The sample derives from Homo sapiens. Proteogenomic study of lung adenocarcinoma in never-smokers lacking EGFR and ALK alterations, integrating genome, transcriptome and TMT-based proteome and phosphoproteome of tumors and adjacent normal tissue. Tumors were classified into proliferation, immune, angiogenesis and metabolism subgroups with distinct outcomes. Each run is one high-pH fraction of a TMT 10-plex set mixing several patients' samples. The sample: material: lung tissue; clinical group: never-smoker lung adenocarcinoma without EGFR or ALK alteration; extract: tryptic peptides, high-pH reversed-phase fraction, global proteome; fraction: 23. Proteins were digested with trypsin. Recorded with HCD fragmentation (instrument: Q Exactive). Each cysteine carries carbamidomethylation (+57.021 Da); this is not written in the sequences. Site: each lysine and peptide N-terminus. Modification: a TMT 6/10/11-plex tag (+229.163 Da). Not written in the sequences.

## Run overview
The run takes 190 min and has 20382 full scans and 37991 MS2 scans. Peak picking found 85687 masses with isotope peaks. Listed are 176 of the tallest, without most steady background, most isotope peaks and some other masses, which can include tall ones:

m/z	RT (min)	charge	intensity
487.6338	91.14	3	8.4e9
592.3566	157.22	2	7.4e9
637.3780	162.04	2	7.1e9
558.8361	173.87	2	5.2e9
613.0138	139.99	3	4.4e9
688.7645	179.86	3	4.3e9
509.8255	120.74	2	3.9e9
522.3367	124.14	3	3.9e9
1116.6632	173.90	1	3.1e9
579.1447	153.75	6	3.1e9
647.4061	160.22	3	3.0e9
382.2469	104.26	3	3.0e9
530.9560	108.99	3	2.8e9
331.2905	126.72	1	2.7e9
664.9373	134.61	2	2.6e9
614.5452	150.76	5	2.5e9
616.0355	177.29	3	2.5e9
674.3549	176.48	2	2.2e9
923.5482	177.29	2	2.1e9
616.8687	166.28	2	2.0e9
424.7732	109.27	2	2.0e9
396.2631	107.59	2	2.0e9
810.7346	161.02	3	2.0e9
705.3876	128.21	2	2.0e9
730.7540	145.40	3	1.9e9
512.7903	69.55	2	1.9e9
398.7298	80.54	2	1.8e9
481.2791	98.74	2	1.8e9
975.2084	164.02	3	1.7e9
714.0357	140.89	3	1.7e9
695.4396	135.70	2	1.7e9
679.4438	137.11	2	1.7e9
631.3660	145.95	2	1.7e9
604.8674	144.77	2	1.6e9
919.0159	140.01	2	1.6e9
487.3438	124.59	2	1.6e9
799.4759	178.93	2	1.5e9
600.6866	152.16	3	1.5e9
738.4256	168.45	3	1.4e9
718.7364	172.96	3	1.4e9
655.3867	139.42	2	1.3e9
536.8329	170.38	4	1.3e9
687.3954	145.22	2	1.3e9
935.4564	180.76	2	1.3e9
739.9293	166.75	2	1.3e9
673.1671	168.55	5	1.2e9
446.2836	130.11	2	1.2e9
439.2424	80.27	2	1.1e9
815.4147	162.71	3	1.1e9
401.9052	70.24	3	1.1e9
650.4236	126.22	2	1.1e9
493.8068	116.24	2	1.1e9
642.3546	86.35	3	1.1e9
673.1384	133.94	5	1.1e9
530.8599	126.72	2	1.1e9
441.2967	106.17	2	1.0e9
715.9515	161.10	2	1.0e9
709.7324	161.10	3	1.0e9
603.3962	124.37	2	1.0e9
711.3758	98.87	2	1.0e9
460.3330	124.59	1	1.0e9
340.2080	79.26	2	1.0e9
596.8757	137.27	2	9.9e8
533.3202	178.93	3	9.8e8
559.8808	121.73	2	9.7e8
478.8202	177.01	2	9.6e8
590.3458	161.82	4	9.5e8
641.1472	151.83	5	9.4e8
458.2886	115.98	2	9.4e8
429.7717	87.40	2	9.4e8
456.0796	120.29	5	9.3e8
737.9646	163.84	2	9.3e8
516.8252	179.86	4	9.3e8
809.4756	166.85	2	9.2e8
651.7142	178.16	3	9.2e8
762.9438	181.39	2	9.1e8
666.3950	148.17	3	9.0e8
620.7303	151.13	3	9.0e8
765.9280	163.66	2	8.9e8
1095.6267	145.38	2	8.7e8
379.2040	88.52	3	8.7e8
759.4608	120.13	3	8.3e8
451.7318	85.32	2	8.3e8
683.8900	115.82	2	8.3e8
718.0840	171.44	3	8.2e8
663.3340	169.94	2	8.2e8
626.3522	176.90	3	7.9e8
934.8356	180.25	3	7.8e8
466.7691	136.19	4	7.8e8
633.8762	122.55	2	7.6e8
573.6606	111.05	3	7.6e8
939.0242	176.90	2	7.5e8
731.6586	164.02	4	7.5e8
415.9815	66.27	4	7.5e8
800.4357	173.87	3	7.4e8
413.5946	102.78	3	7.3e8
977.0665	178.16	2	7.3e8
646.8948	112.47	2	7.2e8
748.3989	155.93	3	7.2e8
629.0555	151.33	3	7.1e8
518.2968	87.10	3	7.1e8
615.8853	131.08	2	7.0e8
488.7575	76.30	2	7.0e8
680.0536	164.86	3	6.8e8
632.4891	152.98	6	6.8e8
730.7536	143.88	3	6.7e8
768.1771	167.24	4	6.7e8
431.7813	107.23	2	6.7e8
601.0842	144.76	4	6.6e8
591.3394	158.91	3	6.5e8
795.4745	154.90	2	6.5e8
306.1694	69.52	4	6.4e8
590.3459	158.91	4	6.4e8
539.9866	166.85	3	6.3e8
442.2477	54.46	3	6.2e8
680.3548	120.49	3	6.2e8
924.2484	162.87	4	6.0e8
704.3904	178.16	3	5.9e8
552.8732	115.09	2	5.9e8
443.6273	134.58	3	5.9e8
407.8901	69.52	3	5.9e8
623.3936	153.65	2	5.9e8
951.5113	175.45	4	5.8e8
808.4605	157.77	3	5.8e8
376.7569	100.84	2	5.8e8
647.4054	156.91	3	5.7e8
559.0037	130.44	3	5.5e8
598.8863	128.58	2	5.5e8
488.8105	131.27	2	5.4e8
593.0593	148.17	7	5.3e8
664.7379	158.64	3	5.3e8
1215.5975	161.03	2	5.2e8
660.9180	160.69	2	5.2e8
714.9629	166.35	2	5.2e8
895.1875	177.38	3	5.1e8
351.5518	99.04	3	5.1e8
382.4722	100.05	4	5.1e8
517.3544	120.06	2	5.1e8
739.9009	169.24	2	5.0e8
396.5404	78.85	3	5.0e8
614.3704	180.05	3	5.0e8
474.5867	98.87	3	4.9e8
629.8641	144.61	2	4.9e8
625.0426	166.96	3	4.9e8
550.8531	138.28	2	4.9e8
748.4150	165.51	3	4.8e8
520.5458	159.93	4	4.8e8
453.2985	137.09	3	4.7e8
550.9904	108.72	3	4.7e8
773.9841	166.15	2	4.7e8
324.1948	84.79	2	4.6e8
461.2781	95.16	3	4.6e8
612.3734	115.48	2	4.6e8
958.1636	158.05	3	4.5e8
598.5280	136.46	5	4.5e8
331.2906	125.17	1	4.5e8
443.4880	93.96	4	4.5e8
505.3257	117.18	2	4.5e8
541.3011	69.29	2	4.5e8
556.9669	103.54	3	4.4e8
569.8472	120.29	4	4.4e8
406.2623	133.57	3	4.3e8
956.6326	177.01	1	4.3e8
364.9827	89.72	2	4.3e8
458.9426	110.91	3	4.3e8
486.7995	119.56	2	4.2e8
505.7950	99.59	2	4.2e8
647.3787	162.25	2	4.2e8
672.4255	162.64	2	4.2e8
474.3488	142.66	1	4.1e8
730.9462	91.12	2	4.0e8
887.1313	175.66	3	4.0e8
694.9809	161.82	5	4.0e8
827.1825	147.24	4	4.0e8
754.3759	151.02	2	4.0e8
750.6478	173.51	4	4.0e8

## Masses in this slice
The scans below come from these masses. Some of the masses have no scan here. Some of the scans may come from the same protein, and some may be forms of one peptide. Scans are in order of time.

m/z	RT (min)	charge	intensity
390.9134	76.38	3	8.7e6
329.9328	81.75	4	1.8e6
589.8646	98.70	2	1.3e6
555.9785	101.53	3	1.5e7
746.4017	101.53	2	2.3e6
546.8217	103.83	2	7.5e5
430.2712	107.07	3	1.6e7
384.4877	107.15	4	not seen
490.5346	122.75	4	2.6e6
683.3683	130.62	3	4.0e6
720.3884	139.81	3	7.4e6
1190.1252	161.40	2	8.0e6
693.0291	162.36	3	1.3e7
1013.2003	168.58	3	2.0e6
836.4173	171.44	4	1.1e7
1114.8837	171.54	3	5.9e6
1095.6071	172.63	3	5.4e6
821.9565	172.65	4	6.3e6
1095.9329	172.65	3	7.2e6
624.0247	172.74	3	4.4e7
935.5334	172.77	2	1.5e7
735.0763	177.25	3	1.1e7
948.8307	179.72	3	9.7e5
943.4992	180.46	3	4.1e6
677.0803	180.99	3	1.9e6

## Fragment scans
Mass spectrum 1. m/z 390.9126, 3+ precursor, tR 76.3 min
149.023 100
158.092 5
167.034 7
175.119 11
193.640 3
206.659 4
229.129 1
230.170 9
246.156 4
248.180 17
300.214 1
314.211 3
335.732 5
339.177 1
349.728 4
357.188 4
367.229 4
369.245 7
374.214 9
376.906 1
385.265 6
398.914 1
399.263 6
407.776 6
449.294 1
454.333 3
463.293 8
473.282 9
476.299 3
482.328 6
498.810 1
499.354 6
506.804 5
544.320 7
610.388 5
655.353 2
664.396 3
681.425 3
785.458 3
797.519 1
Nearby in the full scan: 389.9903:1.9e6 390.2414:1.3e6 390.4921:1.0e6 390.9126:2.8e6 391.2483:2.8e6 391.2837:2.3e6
Possible identities:
- RLQAVQAR - 0.99
Peak labels: 158.092 y1-17; 175.119 y1; 193.640 b1^2+; 229.129 y2-17; 230.170 cleaved tag; 246.156 y2; 314.211 b3^2+; 349.728 b4^2+; 357.188 y3-17; 374.214 y3; 399.263 b5^2+; 463.293 b6^2+; 473.282 y4; 482.328 b2-17; 498.810 b7^2+; 499.354 b2; 544.320 y5; 610.388 b3-17; 655.353 y6-17; 681.425 b4-17; 785.458 y7; 797.519 b5

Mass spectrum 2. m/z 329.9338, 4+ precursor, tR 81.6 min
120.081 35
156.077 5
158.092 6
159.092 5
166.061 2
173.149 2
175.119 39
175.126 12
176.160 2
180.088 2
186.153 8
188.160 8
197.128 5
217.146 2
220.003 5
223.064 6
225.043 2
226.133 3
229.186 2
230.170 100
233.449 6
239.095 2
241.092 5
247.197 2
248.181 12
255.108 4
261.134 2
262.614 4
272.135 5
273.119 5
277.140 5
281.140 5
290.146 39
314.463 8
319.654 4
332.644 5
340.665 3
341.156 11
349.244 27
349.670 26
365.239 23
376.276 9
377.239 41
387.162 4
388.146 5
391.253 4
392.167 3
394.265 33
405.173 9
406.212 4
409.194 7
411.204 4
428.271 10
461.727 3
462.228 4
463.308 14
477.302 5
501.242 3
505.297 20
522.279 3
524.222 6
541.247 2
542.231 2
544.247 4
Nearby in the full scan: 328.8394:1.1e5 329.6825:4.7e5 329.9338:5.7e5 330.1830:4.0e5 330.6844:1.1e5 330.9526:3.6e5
Possible identities:
- FQIHRDDR via the M+1 peak - 0.99
Peak labels: 120.081 F immonium; 158.092 y1-17; 175.119 y1; 230.170 cleaved tag; 233.449 y5^3+; 272.135 y2-18; 273.119 y2-17; 281.140 y4^2+; 290.146 y2; 340.665 y5-18^2+; 341.156 y5-17^2+; 349.244 a1; 349.670 y5^2+; 377.239 b1; 387.162 y3-18; 388.146 y3-17; 405.173 y3; 406.212 y6^2+; 409.194 HRD internal; 461.727 y7-17^2+; 462.228 y7-17^2+ M+1; 477.302 a2; 505.297 b2; 522.279 IHRD internal; 524.222 HRDD internal; 544.247 y4-17

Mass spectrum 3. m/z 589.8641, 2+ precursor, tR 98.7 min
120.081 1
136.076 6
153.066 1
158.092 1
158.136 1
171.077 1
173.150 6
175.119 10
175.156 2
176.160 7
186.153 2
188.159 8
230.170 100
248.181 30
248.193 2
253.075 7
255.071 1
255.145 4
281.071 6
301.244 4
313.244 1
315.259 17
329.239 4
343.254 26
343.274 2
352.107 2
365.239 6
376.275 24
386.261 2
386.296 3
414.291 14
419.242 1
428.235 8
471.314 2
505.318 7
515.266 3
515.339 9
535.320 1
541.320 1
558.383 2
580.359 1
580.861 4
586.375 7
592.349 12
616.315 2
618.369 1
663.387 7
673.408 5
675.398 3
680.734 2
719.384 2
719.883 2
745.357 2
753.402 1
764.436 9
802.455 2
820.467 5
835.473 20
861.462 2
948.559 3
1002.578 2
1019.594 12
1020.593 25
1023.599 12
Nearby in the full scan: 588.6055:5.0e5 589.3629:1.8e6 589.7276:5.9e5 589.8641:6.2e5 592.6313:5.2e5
Possible identities:
- IATASEK via the M+1 peak - 0.90
- LATASEK via the M+1 peak - 0.10
Peak labels for the leading candidate: 230.170 cleaved tag; 315.259 a1; 343.254 b1; 376.275 y1; 386.296 a2; 414.291 b2; 505.318 y2; 515.339 b3; 558.383 a4; 580.359 precursor-18^2+; 580.861 precursor-18^2+ M+1; 586.375 b4; 592.349 y3; 663.387 y4; 673.408 b5; 764.436 y5; 802.455 b6; 835.473 y6

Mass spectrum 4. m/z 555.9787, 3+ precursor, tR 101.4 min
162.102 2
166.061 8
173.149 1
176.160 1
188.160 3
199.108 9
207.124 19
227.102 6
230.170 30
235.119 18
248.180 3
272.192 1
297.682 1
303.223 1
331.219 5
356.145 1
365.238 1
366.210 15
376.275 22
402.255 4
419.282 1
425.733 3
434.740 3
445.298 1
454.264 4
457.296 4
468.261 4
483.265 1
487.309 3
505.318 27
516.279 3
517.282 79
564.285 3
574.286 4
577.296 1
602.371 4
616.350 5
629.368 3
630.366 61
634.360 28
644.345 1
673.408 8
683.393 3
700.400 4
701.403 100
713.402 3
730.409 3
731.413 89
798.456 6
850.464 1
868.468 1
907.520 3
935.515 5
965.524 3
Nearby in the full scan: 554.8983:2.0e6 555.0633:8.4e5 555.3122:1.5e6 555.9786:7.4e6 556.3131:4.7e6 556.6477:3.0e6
Possible identities:
- TADLAPHPEEK - 0.99
Peak labels: 199.108 PE-28 internal; 207.124 PH-28 internal; 227.102 PE internal; 230.170 cleaved tag; 235.119 PH internal; 303.223 a1; 331.219 b1; 356.145 PEE internal; 366.210 y4^2+; 376.275 y1; 402.255 b2; 425.733 y5-18^2+; 434.740 y5^2+; 468.261 b7^2+; 483.265 y6^2+; 487.309 y2-18; 505.318 y2; 517.282 b3; 602.371 a4; 616.350 y3-18; 630.366 b4; 634.360 y3; 673.408 a5; 683.393 b5-18; 701.403 b5; 713.402 y4-18; 731.413 y4; 798.456 b6; 850.464 y5-18; 868.468 y5; 907.520 a7; 935.515 b7; 965.524 y6

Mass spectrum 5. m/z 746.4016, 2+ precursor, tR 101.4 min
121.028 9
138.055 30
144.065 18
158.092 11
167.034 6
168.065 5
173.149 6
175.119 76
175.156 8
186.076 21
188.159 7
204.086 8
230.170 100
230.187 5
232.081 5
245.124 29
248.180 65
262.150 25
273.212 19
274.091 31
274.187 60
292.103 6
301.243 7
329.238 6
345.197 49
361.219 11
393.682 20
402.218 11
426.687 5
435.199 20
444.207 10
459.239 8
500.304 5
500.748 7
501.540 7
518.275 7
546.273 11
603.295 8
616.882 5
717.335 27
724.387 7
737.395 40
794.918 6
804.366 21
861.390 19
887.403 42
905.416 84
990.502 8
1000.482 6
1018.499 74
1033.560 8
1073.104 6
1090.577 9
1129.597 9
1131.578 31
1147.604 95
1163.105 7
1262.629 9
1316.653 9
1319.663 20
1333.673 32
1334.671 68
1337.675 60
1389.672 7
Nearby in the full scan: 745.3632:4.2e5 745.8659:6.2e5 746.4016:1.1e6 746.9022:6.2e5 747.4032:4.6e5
Possible identities:
- DGGSGNSTIIVSR - 0.99
Peak labels: 158.092 y1-17; 175.119 y1; 230.170 cleaved tag; 245.124 y2-17; 262.150 y2; 345.197 b1; 361.219 y3; 402.218 b2; 459.239 b3; 518.275 a4; 546.273 b4; 603.295 b5; 717.335 b6; 737.395 precursor-18^2+; 804.366 b7; 887.403 b8-18; 905.416 b8; 990.502 a9; 1000.482 b9-18; 1018.499 b9; 1033.560 y10; 1090.577 y11; 1129.597 y12-18; 1131.578 b10; 1147.604 y12

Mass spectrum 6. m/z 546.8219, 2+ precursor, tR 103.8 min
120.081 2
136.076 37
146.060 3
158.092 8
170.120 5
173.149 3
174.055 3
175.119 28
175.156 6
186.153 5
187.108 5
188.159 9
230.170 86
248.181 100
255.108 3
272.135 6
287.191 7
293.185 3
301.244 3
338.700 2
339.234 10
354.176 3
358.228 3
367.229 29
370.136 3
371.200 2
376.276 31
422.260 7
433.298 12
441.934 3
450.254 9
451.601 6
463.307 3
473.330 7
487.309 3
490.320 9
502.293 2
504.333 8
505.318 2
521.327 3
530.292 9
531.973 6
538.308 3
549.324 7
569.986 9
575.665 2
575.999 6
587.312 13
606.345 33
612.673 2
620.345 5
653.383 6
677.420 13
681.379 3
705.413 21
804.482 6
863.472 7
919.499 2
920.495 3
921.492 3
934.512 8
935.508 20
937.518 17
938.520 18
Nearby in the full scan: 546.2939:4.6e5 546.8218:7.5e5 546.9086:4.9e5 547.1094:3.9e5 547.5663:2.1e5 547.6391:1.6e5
Possible identities:
- GYVGVVNR - 0.99
Peak labels: 136.076 Y immonium; 158.092 y1-17; 175.119 y1; 230.170 cleaved tag; 272.135 y2-17; 287.191 b1; 371.200 y3-17; 422.260 a2; 450.254 b2; 521.327 a3; 538.308 precursor-17^2+; 549.324 b3; 606.345 b4; 677.420 a5; 705.413 b5; 804.482 b6

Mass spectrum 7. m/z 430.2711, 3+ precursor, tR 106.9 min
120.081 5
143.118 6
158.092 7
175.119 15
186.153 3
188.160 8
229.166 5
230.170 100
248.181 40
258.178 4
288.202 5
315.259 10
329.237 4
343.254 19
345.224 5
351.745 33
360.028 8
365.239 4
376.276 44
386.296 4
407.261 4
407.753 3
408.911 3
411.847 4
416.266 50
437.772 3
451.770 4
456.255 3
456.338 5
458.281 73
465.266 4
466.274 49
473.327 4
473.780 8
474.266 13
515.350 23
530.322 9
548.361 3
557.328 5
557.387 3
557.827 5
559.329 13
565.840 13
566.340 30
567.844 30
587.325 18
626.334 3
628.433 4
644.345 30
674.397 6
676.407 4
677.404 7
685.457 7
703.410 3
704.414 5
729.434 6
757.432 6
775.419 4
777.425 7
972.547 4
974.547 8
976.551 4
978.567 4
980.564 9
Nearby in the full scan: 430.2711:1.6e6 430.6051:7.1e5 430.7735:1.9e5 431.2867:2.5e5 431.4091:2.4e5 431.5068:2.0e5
Possible identities:
- LDEGLRK - 0.90
Peak labels: 230.170 cleaved tag; 258.178 y2-17^2+; 315.259 a1; 343.254 b1; 351.745 y4^2+; 376.276 y1; 407.261 y5-18^2+; 407.753 y5-17^2+; 416.266 y5^2+; 456.255 EGLR internal; 458.281 b2; 465.266 y6-17^2+; 473.780 y6^2+; 515.350 y2-17; 559.329 a3; 587.325 b3; 626.334 b4-18; 628.433 y3-17; 644.345 b4; 685.457 y4-17; 729.434 a5; 757.432 b5

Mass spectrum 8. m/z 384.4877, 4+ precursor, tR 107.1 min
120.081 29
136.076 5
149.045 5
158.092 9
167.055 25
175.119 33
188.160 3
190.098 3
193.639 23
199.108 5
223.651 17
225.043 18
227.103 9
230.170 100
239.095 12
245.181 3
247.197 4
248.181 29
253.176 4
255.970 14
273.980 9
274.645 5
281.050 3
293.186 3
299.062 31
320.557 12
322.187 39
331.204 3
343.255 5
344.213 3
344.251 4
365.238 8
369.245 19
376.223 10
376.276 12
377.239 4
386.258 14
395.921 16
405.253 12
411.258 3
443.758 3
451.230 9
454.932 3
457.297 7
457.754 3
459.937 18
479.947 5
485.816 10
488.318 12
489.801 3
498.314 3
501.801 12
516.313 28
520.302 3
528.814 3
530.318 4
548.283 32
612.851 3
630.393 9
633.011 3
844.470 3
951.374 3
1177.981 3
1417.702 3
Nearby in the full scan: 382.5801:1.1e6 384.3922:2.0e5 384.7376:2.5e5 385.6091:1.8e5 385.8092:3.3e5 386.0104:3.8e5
Possible identities:
- RFPKPEFR - 0.99
Peak labels: 120.081 F immonium; 158.092 y1-17; 175.119 y1; 193.639 b1^2+; 230.170 cleaved tag; 274.645 y4^2+; 322.187 y2; 405.253 b6^3+; 451.230 y3; 485.816 b4-17^2+; 501.801 y6^2+; 516.313 b2-17; 548.283 y4; 630.393 b3

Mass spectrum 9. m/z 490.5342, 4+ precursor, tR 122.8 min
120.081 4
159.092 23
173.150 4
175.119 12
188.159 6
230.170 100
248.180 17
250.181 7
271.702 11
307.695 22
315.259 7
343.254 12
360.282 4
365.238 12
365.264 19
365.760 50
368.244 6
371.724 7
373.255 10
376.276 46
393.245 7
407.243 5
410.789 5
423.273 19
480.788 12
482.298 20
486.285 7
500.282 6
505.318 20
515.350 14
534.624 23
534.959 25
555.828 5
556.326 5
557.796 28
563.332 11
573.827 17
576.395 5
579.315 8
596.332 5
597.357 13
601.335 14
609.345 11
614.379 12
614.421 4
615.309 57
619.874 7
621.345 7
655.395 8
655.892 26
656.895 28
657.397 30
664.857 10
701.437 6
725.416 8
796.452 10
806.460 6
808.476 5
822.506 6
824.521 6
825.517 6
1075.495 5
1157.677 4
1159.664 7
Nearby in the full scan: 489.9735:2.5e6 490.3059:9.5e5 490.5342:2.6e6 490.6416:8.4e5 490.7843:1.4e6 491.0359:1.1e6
Possible identities:
- IRDQAWDDVVRK - 0.99
Peak labels: 159.092 W immonium; 230.170 cleaved tag; 250.181 b2^2+; 307.695 b3^2+; 315.259 a1; 343.254 b1; 365.760 y4^2+; 371.724 b4^2+; 376.276 y1; 407.243 b5^2+; 423.273 y5^2+; 480.788 y6^2+; 500.282 b6^2+; 515.350 y2-17; 557.796 b7^2+; 573.827 y7^2+; 597.357 b3-17; 609.345 y8^2+; 614.379 b3; 614.421 y3-17; 615.309 b8^2+; 664.857 y9-17^2+; 725.416 b4-17; 796.452 b5-17

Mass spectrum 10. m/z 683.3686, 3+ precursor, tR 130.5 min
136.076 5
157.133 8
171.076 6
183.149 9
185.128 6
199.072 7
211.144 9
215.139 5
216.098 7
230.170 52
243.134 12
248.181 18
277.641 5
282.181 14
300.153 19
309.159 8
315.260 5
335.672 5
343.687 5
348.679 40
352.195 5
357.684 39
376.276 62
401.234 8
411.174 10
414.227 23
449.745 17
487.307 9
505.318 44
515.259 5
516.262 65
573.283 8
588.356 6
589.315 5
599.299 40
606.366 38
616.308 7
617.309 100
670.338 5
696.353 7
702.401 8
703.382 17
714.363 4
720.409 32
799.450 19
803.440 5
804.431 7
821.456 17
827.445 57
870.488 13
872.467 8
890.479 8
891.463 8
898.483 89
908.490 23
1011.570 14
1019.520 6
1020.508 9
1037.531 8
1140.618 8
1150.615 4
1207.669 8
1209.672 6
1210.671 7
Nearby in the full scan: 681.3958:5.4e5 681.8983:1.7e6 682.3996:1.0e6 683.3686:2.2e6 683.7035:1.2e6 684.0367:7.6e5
Possible identities:
- GNDTPLALESTNTEK - 0.99
Peak labels: 157.133 LA-28 internal; 183.149 PL-28 internal; 185.128 LA internal; 211.144 PL internal; 215.139 LE-28 internal; 216.098 TN internal; 230.170 cleaved tag; 243.134 LE internal; 282.181 PLA internal; 352.195 y4-17^2+; 376.276 y1; 401.234 b2; 487.307 y2-18; 505.318 y2; 516.262 b3; 588.356 y3-18; 589.315 a4; 599.299 b4-18; 606.366 y3; 617.309 b4; 696.353 b5-18; 702.401 y4-18; 703.382 y4-17; 714.363 b5; 720.409 y4; 799.450 a6; 803.440 y5-18; 804.431 y5-17; 821.456 y5; 827.445 b6; 870.488 a7; 890.479 y6-18; 891.463 y6-17; 898.483 b7; 908.490 y6; 1011.570 b8; 1019.520 y7-18; 1020.508 y7-17; 1037.531 y7; 1140.618 b9; 1150.615 y8

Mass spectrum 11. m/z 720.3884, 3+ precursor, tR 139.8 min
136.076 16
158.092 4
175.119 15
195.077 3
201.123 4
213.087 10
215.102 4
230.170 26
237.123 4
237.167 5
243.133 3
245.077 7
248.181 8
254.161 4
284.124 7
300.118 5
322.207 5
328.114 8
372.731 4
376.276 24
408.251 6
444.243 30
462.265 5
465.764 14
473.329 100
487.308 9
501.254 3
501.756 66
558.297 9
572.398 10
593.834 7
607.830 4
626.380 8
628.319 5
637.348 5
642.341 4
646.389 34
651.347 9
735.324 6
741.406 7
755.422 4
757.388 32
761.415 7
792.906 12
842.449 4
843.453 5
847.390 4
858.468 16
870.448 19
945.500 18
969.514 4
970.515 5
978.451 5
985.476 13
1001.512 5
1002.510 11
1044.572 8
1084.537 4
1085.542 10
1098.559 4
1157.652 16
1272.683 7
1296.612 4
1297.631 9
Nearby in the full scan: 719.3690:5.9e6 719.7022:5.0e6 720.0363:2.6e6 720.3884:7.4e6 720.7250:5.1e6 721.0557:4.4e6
Possible identities:
- GSLREDDLVSPDALSTVR - 0.99
Peak labels: 158.092 y1-17; 175.119 y1; 201.123 SL internal; 213.087 PD internal; 230.170 cleaved tag; 245.077 ED internal; 284.124 PDA internal; 300.118 SPD internal; 322.207 b4^2+; 444.243 b6^2+; 462.265 y4; 487.308 b3; 501.756 b7^2+; 558.297 b8^2+; 607.830 b9^2+; 626.380 b4-17; 642.341 b10-18^2+; 646.389 y6; 651.347 b10^2+; 755.422 b5-17; 757.388 b12^2+; 761.415 y7; 792.906 b13^2+; 858.468 y8; 870.448 b6-17; 945.500 y9; 985.476 b7-17; 1002.510 b7; 1044.572 y10; 1098.559 b8-17; 1157.652 y11; 1272.683 y12

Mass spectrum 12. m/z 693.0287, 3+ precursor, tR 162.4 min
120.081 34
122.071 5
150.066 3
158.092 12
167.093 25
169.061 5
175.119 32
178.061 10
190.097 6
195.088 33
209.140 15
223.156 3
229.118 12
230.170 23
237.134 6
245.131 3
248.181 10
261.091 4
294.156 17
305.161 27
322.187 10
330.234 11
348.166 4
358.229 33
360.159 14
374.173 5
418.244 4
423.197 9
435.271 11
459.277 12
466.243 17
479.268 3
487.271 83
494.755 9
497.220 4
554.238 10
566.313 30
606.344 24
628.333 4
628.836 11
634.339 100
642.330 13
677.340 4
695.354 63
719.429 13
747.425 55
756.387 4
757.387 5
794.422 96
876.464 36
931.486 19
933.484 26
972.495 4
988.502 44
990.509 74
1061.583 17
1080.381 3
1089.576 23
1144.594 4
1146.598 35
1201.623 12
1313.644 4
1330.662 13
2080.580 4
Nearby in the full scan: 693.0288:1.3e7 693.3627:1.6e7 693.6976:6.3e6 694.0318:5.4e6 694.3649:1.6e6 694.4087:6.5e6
Possible identities:
- QEFLEGGVGHVEMLFR - 0.99
Peak labels: 120.081 F immonium; 158.092 y1-17; 167.093 GH-28 internal; 175.119 y1; 195.088 GH internal; 209.140 HV-28 internal; 229.118 VE internal; 230.170 cleaved tag; 237.134 HV internal; 245.131 ML internal; 261.091 EM internal; 294.156 VGH internal; 305.161 y2-17; 322.187 y2; 330.234 a1; 358.229 b1; 360.159 VEM internal; 374.173 EML internal; 418.244 y3-17; 423.197 GHVE internal; 435.271 y3; 459.277 a2; 466.243 y7^2+; 487.271 b2; 494.755 y8^2+; 497.220 HVEM internal; 566.313 y4; 606.344 a3; 634.339 b3; 642.330 b10^2+; 677.340 y5-18; 695.354 y5; 719.429 a4; 747.425 b4; 756.387 b12^2+; 794.422 y6; 876.464 b5; 931.486 y7; 933.484 b6; 972.495 b7-18; 988.502 y8; 990.509 b7; 1061.583 a8; 1089.576 b8; 1144.594 y10; 1146.598 b9; 1201.623 y11; 1330.662 y12

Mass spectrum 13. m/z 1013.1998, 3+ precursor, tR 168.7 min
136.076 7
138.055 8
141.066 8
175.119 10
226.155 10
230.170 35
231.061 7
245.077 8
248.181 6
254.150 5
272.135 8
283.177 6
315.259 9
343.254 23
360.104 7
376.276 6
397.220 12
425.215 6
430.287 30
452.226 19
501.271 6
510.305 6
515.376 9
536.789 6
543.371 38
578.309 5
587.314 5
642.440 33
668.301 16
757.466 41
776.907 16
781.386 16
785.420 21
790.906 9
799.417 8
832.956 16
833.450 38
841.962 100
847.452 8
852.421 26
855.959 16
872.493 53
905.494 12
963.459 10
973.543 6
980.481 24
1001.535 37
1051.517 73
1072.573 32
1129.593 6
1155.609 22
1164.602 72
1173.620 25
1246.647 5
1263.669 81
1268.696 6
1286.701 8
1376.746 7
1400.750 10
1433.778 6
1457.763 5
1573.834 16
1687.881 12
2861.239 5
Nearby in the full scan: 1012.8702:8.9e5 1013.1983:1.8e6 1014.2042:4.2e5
Possible identities:
- LSIVDDEATLNGM(ox)GLVIAQALSEYNR - 0.99
Peak labels: 136.076 Y immonium; 175.119 y1; 230.170 cleaved tag; 231.061 DD internal; 245.077 DE internal; 272.135 y2-17; 315.259 a1; 343.254 b1; 360.104 DDE internal; 430.287 b2; 452.226 y3; 515.376 a3; 543.371 b3; 642.440 b4; 668.301 y5; 757.466 b5; 781.386 y6; 790.906 y14^2+; 852.421 y7; 872.493 b6; 963.459 y8-17; 973.543 a7; 980.481 y8; 1001.535 b7; 1051.517 y9; 1072.573 b8; 1155.609 b9-18; 1164.602 y10; 1173.620 b9; 1246.647 y11-17; 1263.669 y11; 1268.696 b10-18; 1286.701 b10; 1376.746 y12; 1400.750 b11; 1433.778 y13; 1457.763 b12; 1573.834 y15-64; 1687.881 y16-64

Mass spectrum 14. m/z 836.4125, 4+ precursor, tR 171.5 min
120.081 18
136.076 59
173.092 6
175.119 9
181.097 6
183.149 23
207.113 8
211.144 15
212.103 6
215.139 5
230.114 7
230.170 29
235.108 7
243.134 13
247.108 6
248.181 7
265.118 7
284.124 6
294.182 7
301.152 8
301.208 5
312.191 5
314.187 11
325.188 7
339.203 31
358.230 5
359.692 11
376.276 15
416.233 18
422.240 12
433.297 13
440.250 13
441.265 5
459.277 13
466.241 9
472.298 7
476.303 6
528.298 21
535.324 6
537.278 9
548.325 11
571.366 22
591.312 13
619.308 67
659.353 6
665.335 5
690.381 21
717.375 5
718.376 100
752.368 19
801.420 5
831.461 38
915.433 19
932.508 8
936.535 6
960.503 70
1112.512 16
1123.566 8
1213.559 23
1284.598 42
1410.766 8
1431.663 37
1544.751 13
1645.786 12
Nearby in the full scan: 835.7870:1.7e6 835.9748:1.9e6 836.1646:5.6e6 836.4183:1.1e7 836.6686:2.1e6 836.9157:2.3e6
Possible identities:
- AGTCVLEYATPLQTLFAM(ox)SQYSQAGFSR - 0.99
Peak labels: 120.081 F immonium; 136.076 Y immonium; 173.092 AT internal; 175.119 y1; 183.149 PL-28 internal; 207.113 YA-28 internal; 211.144 PL internal; 212.103 QT-18 internal; 215.139 TL internal; 230.114 QT internal; 230.170 cleaved tag; 235.108 YA internal; 243.134 LE internal; 294.182 TPL-18 internal; 301.208 b1; 312.191 TPL internal; 339.203 PLQ internal; 358.230 b2; 440.250 TPLQ internal; 441.265 b3-18; 459.277 b3; 466.241 y4; 537.278 y5; 591.312 a4; 619.308 b4; 665.335 y6; 690.381 a5; 718.376 b5; 752.368 y7; 831.461 b6; 915.433 y8; 932.508 a7; 960.503 b7; 1112.512 y10-18; 1123.566 b8; 1213.559 y11-64; 1284.598 y12-64; 1431.663 y13-64; 1544.751 y14-64

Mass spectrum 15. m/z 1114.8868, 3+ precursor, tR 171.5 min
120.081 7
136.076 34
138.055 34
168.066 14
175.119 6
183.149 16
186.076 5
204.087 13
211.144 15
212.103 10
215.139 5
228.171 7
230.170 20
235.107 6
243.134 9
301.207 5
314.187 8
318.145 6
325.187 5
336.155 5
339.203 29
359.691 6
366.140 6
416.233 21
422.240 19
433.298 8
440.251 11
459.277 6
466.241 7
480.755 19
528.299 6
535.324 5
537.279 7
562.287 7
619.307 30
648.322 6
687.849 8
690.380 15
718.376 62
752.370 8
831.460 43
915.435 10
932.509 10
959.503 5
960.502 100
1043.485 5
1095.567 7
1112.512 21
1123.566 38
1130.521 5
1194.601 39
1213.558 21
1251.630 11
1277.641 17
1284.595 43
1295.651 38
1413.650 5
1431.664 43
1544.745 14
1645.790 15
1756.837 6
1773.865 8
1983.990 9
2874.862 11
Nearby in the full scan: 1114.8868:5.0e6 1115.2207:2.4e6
The same neutral mass as scan 14, at another charge and at about the same time. Recurring here: that scan's b6, b7, b8, y1, y4, y5, y7 and y8.
Possible identities:
- AGTCVLEYATPLQTLFAM(ox)SQYSQAGFSR - 0.99
Peak labels: 120.081 F immonium; 136.076 Y immonium; 175.119 y1; 183.149 PL-28 internal; 211.144 PL internal; 215.139 TL internal; 230.170 cleaved tag; 235.107 YA internal; 243.134 LE internal; 301.207 b1; 318.145 YAT-18 internal; 336.155 YAT internal; 339.203 PLQ internal; 440.251 TPLQ internal; 459.277 b3; 466.241 y4; 537.279 y5; 619.307 b4; 690.380 a5; 718.376 b5; 752.370 y7; 831.460 b6; 915.435 y8; 932.509 a7; 960.502 b7; 1043.485 y9; 1095.567 a8; 1112.512 y10-18; 1123.566 b8; 1130.521 y10; 1194.601 b9; 1213.558 y11-64; 1277.641 b10-18; 1284.595 y12-64; 1295.651 b10; 1431.664 y13-64; 1544.745 y14-64; 1645.790 y15-64; 1773.865 y16-64; 1983.990 y18-64

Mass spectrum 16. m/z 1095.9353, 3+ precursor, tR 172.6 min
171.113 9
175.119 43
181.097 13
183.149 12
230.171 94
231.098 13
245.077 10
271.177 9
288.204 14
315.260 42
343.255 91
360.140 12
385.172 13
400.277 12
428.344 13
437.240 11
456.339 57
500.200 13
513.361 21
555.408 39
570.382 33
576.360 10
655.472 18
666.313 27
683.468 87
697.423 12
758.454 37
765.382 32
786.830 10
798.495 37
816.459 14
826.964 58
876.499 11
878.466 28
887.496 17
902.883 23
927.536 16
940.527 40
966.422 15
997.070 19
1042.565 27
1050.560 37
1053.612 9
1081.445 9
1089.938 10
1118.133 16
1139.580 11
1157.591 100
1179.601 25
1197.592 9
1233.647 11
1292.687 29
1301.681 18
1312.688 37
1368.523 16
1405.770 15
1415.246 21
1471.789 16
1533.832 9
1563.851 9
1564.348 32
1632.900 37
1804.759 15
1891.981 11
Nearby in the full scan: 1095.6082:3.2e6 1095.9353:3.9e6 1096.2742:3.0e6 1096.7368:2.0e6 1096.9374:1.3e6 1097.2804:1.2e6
Possible identities:
- LIVQPNTRLEGSDVQLLEYEASAAGLIR via the M+1 peak - 0.99
Peak labels: 171.113 GL internal; 175.119 y1; 230.171 cleaved tag; 271.177 y2-17; 288.204 y2; 315.260 a1; 343.255 b1; 428.344 a2; 456.339 b2; 555.408 b3; 576.360 b8^2+; 655.472 a4; 683.468 b4; 697.423 b10^2+; 758.454 y8; 826.964 b13^2+; 876.499 b14^2+; 887.496 y9; 940.527 b15^2+; 997.070 b16^2+; 1050.560 y10; 1053.612 b17^2+; 1089.938 precursor-17^3+; 1118.133 b18^2+; 1179.601 y11; 1292.687 y12; 1301.681 y24^2+; 1405.770 y13; 1415.246 y26^2+; 1471.789 y27^2+; 1533.832 y14; 1632.900 y15; 1891.981 y18

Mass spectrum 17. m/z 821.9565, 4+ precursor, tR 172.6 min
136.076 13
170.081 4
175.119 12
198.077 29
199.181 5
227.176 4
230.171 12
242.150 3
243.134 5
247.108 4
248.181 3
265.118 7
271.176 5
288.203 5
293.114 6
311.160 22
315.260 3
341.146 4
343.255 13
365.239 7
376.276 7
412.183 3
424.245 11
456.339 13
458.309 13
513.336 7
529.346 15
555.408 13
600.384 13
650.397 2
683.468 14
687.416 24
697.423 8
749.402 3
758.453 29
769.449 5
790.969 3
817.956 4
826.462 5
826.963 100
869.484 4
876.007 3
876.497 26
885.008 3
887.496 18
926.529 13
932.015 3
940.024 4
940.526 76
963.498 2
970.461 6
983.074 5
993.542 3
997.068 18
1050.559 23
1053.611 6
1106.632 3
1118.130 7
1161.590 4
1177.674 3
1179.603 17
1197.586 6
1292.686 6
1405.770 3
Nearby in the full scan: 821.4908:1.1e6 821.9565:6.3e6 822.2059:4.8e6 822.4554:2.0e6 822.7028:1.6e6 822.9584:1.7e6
Possible identities:
- LIVQPNTRLEGSDVQLLEYEASAAGLIR - 0.99
Peak labels: 136.076 Y immonium; 175.119 y1; 199.181 LL-28 internal; 227.176 LL internal; 230.171 cleaved tag; 242.150 QL internal; 243.134 LE internal; 265.118 EY-28 internal; 271.176 y2-17; 288.203 y2; 293.114 EY internal; 315.260 a1; 343.255 b1; 456.339 b2; 458.309 y4; 529.346 y5; 555.408 b3; 600.384 y6; 683.468 b4; 687.416 y7; 697.423 b10^2+; 758.453 y8; 769.449 b12^2+; 817.956 b13-18^2+; 826.963 b13^2+; 869.484 y9-18; 876.497 b14^2+; 887.496 y9; 932.015 b15-17^2+; 940.526 b15^2+; 997.068 b16^2+; 1050.559 y10; 1053.611 b17^2+; 1118.130 b18^2+; 1161.590 y11-18; 1179.603 y11; 1292.686 y12; 1405.770 y13

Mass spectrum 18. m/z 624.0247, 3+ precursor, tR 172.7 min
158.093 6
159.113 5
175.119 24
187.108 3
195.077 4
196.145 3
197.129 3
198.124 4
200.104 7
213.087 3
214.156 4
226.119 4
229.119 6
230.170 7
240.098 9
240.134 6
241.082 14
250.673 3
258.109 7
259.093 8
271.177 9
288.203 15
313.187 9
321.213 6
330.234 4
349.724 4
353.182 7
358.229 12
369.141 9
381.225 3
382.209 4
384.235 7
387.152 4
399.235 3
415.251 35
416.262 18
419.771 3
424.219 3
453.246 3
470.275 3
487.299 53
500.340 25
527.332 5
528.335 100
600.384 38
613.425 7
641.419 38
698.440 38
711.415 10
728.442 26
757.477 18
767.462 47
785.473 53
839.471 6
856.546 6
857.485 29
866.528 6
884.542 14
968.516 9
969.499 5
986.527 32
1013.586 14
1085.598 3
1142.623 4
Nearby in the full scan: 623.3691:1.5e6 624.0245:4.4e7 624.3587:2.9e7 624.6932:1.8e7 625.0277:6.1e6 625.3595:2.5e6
Possible identities:
- QGLIGSVEEQLAQLR - 0.99
Peak labels: 158.093 y1-17; 159.113 SV-28 internal; 175.119 y1; 187.108 SV internal; 200.104 AQ internal; 229.119 VE internal; 230.170 cleaved tag; 240.098 EQ-18 internal; 241.082 EE-18 internal; 258.109 EQ internal; 259.093 EE internal; 271.177 y2-17; 288.203 y2; 313.187 QLA internal; 330.234 a1; 358.229 b1; 369.141 EEQ-18 internal; 387.152 EEQ internal; 399.235 y3-17; 415.251 b2; 416.262 y3; 470.275 y4-17; 487.299 y4; 500.340 a3; 528.335 b3; 600.384 y5; 613.425 a4; 641.419 b4; 698.440 b5; 711.415 y6-17; 728.442 y6; 757.477 a6; 767.462 b6-18; 785.473 b6; 839.471 y7-18; 856.546 a7; 857.485 y7; 866.528 b7-18; 884.542 b7; 968.516 y8-18; 969.499 y8-17; 986.527 y8; 1013.586 b8; 1085.598 y9; 1142.623 b9

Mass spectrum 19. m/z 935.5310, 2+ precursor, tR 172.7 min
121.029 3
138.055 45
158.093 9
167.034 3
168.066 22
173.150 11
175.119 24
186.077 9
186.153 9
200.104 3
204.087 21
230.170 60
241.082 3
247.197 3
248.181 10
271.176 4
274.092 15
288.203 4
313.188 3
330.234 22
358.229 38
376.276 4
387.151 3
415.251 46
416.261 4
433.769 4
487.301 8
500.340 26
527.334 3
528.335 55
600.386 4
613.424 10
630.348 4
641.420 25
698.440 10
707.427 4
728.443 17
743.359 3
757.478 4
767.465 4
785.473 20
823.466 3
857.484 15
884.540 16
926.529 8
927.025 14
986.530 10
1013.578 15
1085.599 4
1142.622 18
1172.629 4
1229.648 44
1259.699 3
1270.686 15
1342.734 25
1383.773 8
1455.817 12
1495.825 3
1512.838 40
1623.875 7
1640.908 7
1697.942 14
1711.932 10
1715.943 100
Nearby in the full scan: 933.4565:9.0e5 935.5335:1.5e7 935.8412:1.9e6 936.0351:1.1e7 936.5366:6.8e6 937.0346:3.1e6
The same neutral mass as scan 18, in a different charge state and at about the same time. Recurring here: that scan's y2, y3, y4, y5, y6, y7, y8 and y9.
Possible identities:
- QGLIGSVEEQLAQLR - 0.99
Peak labels: 158.093 y1-17; 175.119 y1; 200.104 AQ internal; 230.170 cleaved tag; 271.176 y2-17; 288.203 y2; 313.188 QLA internal; 330.234 a1; 358.229 b1; 387.151 EEQ internal; 415.251 b2; 416.261 y3; 487.301 y4; 500.340 a3; 528.335 b3; 600.386 y5; 613.424 a4; 641.420 b4; 698.440 b5; 728.443 y6; 757.478 a6; 767.465 b6-18; 785.473 b6; 857.484 y7; 884.540 b7; 926.529 precursor-18^2+; 927.025 precursor-17^2+; 986.530 y8; 1013.578 b8; 1085.599 y9; 1142.622 b9; 1172.629 y10; 1229.648 y11; 1270.686 b10; 1342.734 y12; 1383.773 b11; 1455.817 y13; 1495.825 y14-17; 1512.838 y14

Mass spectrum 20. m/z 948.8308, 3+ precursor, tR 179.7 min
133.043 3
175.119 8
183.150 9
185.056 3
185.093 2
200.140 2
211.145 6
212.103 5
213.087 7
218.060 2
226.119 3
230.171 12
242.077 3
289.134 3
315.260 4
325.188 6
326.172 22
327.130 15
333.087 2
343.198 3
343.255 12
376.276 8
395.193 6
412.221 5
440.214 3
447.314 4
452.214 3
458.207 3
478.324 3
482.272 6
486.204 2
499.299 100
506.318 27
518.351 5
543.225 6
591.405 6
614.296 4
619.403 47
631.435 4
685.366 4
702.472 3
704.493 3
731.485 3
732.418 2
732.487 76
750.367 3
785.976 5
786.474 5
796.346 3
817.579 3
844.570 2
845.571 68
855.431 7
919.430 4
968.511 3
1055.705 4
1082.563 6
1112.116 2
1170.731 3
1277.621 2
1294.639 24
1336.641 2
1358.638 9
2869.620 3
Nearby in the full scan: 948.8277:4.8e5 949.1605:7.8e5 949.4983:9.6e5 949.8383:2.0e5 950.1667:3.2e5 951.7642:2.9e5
Possible identities:
- LYILLPLDCGVPDNLSM(ox)ADPNIR - 0.99
Peak labels: 133.043 C(cam) immonium; 175.119 y1; 183.150 LP-28 internal; 185.093 PD-28 internal; 211.145 LP internal; 212.103 PN internal; 213.087 PD internal; 218.060 CG internal; 230.171 cleaved tag; 315.260 a1; 325.188 PNI internal; 326.172 PLD internal; 327.130 PDN internal; 333.087 DCG internal; 343.255 b1; 440.214 PDNL internal; 478.324 a2; 482.272 y4-17; 486.204 PLDC internal; 499.299 y4; 506.318 b2; 543.225 PLDCG internal; 591.405 a3; 619.403 b3; 685.366 y6; 704.493 a4; 732.487 b4; 817.579 a5; 845.571 b5; 855.431 y8-64; 919.430 y8; 968.511 y9-64; 1055.705 b7; 1082.563 y10-64; 1170.731 b8; 1294.639 y12-64; 1358.638 y12

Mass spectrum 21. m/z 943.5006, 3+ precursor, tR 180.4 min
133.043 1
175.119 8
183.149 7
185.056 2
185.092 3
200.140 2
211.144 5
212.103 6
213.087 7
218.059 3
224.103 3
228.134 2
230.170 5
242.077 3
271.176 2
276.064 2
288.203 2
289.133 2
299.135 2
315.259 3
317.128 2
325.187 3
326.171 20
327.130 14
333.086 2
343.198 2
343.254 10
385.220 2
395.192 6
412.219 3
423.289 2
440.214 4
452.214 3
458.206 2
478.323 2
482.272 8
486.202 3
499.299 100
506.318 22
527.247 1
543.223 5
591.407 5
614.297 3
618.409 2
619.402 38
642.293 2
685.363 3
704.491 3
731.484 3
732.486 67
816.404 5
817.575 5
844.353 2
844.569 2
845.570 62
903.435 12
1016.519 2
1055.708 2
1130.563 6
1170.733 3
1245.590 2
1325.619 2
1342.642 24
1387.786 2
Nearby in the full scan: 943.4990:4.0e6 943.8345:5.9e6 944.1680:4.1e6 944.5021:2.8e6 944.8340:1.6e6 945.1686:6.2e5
Relative to scan 20, the neutral mass is about 15.99 Da lighter. Shared peaks include scan 20's b3, b4, b5, b7, b8, y1, y4 and y6. Moved by the same mass: scan 20's y8 to 903.435, y12 to 1342.642.
Possible identities:
- LYILLPLDCGVPDNLSMADPNIR - 0.99
Peak labels: 133.043 C(cam) immonium; 175.119 y1; 183.149 LP-28 internal; 185.092 PD-28 internal; 200.140 NL-28 internal; 211.144 LP internal; 212.103 PN internal; 213.087 PD internal; 218.059 CG internal; 228.134 NL internal; 230.170 cleaved tag; 271.176 y2-17; 276.064 DC internal; 288.203 y2; 315.259 a1; 317.128 CGV internal; 325.187 PNI internal; 326.171 PLD internal; 327.130 PDN internal; 333.086 DCG internal; 343.254 b1; 385.220 y3-17; 440.214 PDNL internal; 478.323 a2; 482.272 y4-17; 486.202 PLDC internal; 499.299 y4; 506.318 b2; 527.247 PDNLS internal; 543.223 PLDCG internal; 591.407 a3; 614.297 y11-18^2+; 619.402 b3; 642.293 PLDCGV internal; 685.363 y6; 704.491 a4; 732.486 b4; 816.404 y7; 817.575 a5; 845.570 b5; 903.435 y8; 1016.519 y9; 1055.708 b7; 1130.563 y10; 1170.733 b8; 1245.590 y11; 1325.619 y12-17; 1342.642 y12; 1387.786 b10

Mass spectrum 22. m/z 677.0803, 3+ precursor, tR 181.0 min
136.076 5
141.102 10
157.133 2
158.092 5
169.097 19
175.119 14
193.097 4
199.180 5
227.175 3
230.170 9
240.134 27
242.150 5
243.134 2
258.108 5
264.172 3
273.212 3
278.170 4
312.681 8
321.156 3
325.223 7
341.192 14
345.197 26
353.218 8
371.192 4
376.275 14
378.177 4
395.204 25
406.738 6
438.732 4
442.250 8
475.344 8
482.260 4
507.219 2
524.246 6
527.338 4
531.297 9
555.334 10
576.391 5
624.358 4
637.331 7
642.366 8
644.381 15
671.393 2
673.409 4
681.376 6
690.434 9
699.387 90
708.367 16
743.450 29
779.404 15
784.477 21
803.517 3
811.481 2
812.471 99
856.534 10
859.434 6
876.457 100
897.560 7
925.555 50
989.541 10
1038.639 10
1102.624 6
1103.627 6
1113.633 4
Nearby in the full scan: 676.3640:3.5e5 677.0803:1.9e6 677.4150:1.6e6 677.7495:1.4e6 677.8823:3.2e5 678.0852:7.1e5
Possible identities:
- SVDLVIQELINTVK - 0.90
Peak labels: 230.170 cleaved tag; 376.275 y1; 475.344 y2; 531.297 b3; 576.391 y3; 644.381 b4; 673.409 y4-17; 690.434 y4; 743.450 b5; 803.517 y5; 856.534 b6; 1113.633 b8
Looks chimeric with: DPLSGLLLLPAALEGYR (3+, m/z 676.40): 175.119 y1; 395.204 y3; 442.250 b2; 524.246 y4; 555.334 b3; 637.331 y5; 642.366 b4; 699.387 b5; 708.367 y6; 779.404 y7; 812.471 b6; 876.457 y8; 925.555 b7; 989.541 y9; 1038.639 b8; 1102.624 y10

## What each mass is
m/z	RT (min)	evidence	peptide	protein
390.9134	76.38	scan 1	RLQAVQAR	HUWE1
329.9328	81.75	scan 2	FQIHRDDR via the M+1 peak	HUWE1
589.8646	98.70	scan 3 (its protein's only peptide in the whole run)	IATASEK via the M+1 peak	WDR45B (or a close relative) (rests on one peptide)
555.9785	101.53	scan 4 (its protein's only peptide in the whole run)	TADLAPHPEEK	MICU1 (rests on one peptide)
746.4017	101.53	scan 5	DGGSGNSTIIVSR	HUWE1
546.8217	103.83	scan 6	GYVGVVNR	DNM3
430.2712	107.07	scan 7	LDEGLRK	HUWE1
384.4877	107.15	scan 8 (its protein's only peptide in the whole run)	RFPKPEFR	TRIM24 (rests on one peptide)
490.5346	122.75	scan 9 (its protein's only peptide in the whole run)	IRDQAWDDVVRK	MPHOSPH10 (rests on one peptide)
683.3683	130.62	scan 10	GNDTPLALESTNTEK	HUWE1
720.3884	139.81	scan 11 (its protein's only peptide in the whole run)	GSLREDDLVSPDALSTVR	PALD1 (rests on one peptide)
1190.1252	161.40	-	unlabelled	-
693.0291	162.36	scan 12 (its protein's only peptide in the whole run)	QEFLEGGVGHVEMLFR	WDR45B (rests on one peptide)
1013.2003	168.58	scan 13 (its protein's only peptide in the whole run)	LSIVDDEATLNGM(ox)GLVIAQALSEYNR	ARMH3 (rests on one peptide)
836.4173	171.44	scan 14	AGTCVLEYATPLQTLFAM(ox)SQYSQAGFSR	STING1
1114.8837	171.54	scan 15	AGTCVLEYATPLQTLFAM(ox)SQYSQAGFSR	STING1
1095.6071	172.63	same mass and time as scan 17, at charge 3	LIVQPNTRLEGSDVQLLEYEASAAGLIR	DPP3
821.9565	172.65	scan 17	LIVQPNTRLEGSDVQLLEYEASAAGLIR	DPP3
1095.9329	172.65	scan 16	LIVQPNTRLEGSDVQLLEYEASAAGLIR via the M+1 peak	DPP3
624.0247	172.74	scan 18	QGLIGSVEEQLAQLR	KRT17 (or a close relative), a contaminant
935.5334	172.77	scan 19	QGLIGSVEEQLAQLR	KRT17 (or a close relative), a contaminant
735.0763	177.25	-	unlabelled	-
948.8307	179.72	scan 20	LYILLPLDCGVPDNLSM(ox)ADPNIR	STING1
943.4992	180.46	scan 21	LYILLPLDCGVPDNLSMADPNIR	STING1
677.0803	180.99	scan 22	SVDLVIQELINTVK	DNM3

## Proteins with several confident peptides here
- Scans 1, 2, 5, 7 and 10: 5 peptides of E3 ubiquitin-protein ligase HUWE1 (HUWE1, Q7Z6Z7). These scans cover residues 273-280, 1719-1733, 2359-2371, 4008-4014 and 4323-4330 of its 4374 residues.
- Scans 3 and 12: 2 peptides of WD repeat domain phosphoinositide-interacting protein 3 (WDR45B, Q5MNZ6). These scans cover residues 47-62 and 200-206 of its 344 residues. 1 of the peptides could also come from a close relative.
- Scans 6 and 22: 2 peptides of Dynamin-3 (DNM3, Q9UQ16). These scans cover residues 230-237 and 427-440 of its 869 residues.
- Scans 14, 15, 20 and 21: 2 peptides of Stimulator of interferon genes protein (STING1, Q86WV6). These scans cover residues 198-220 and 254-281 of its 379 residues.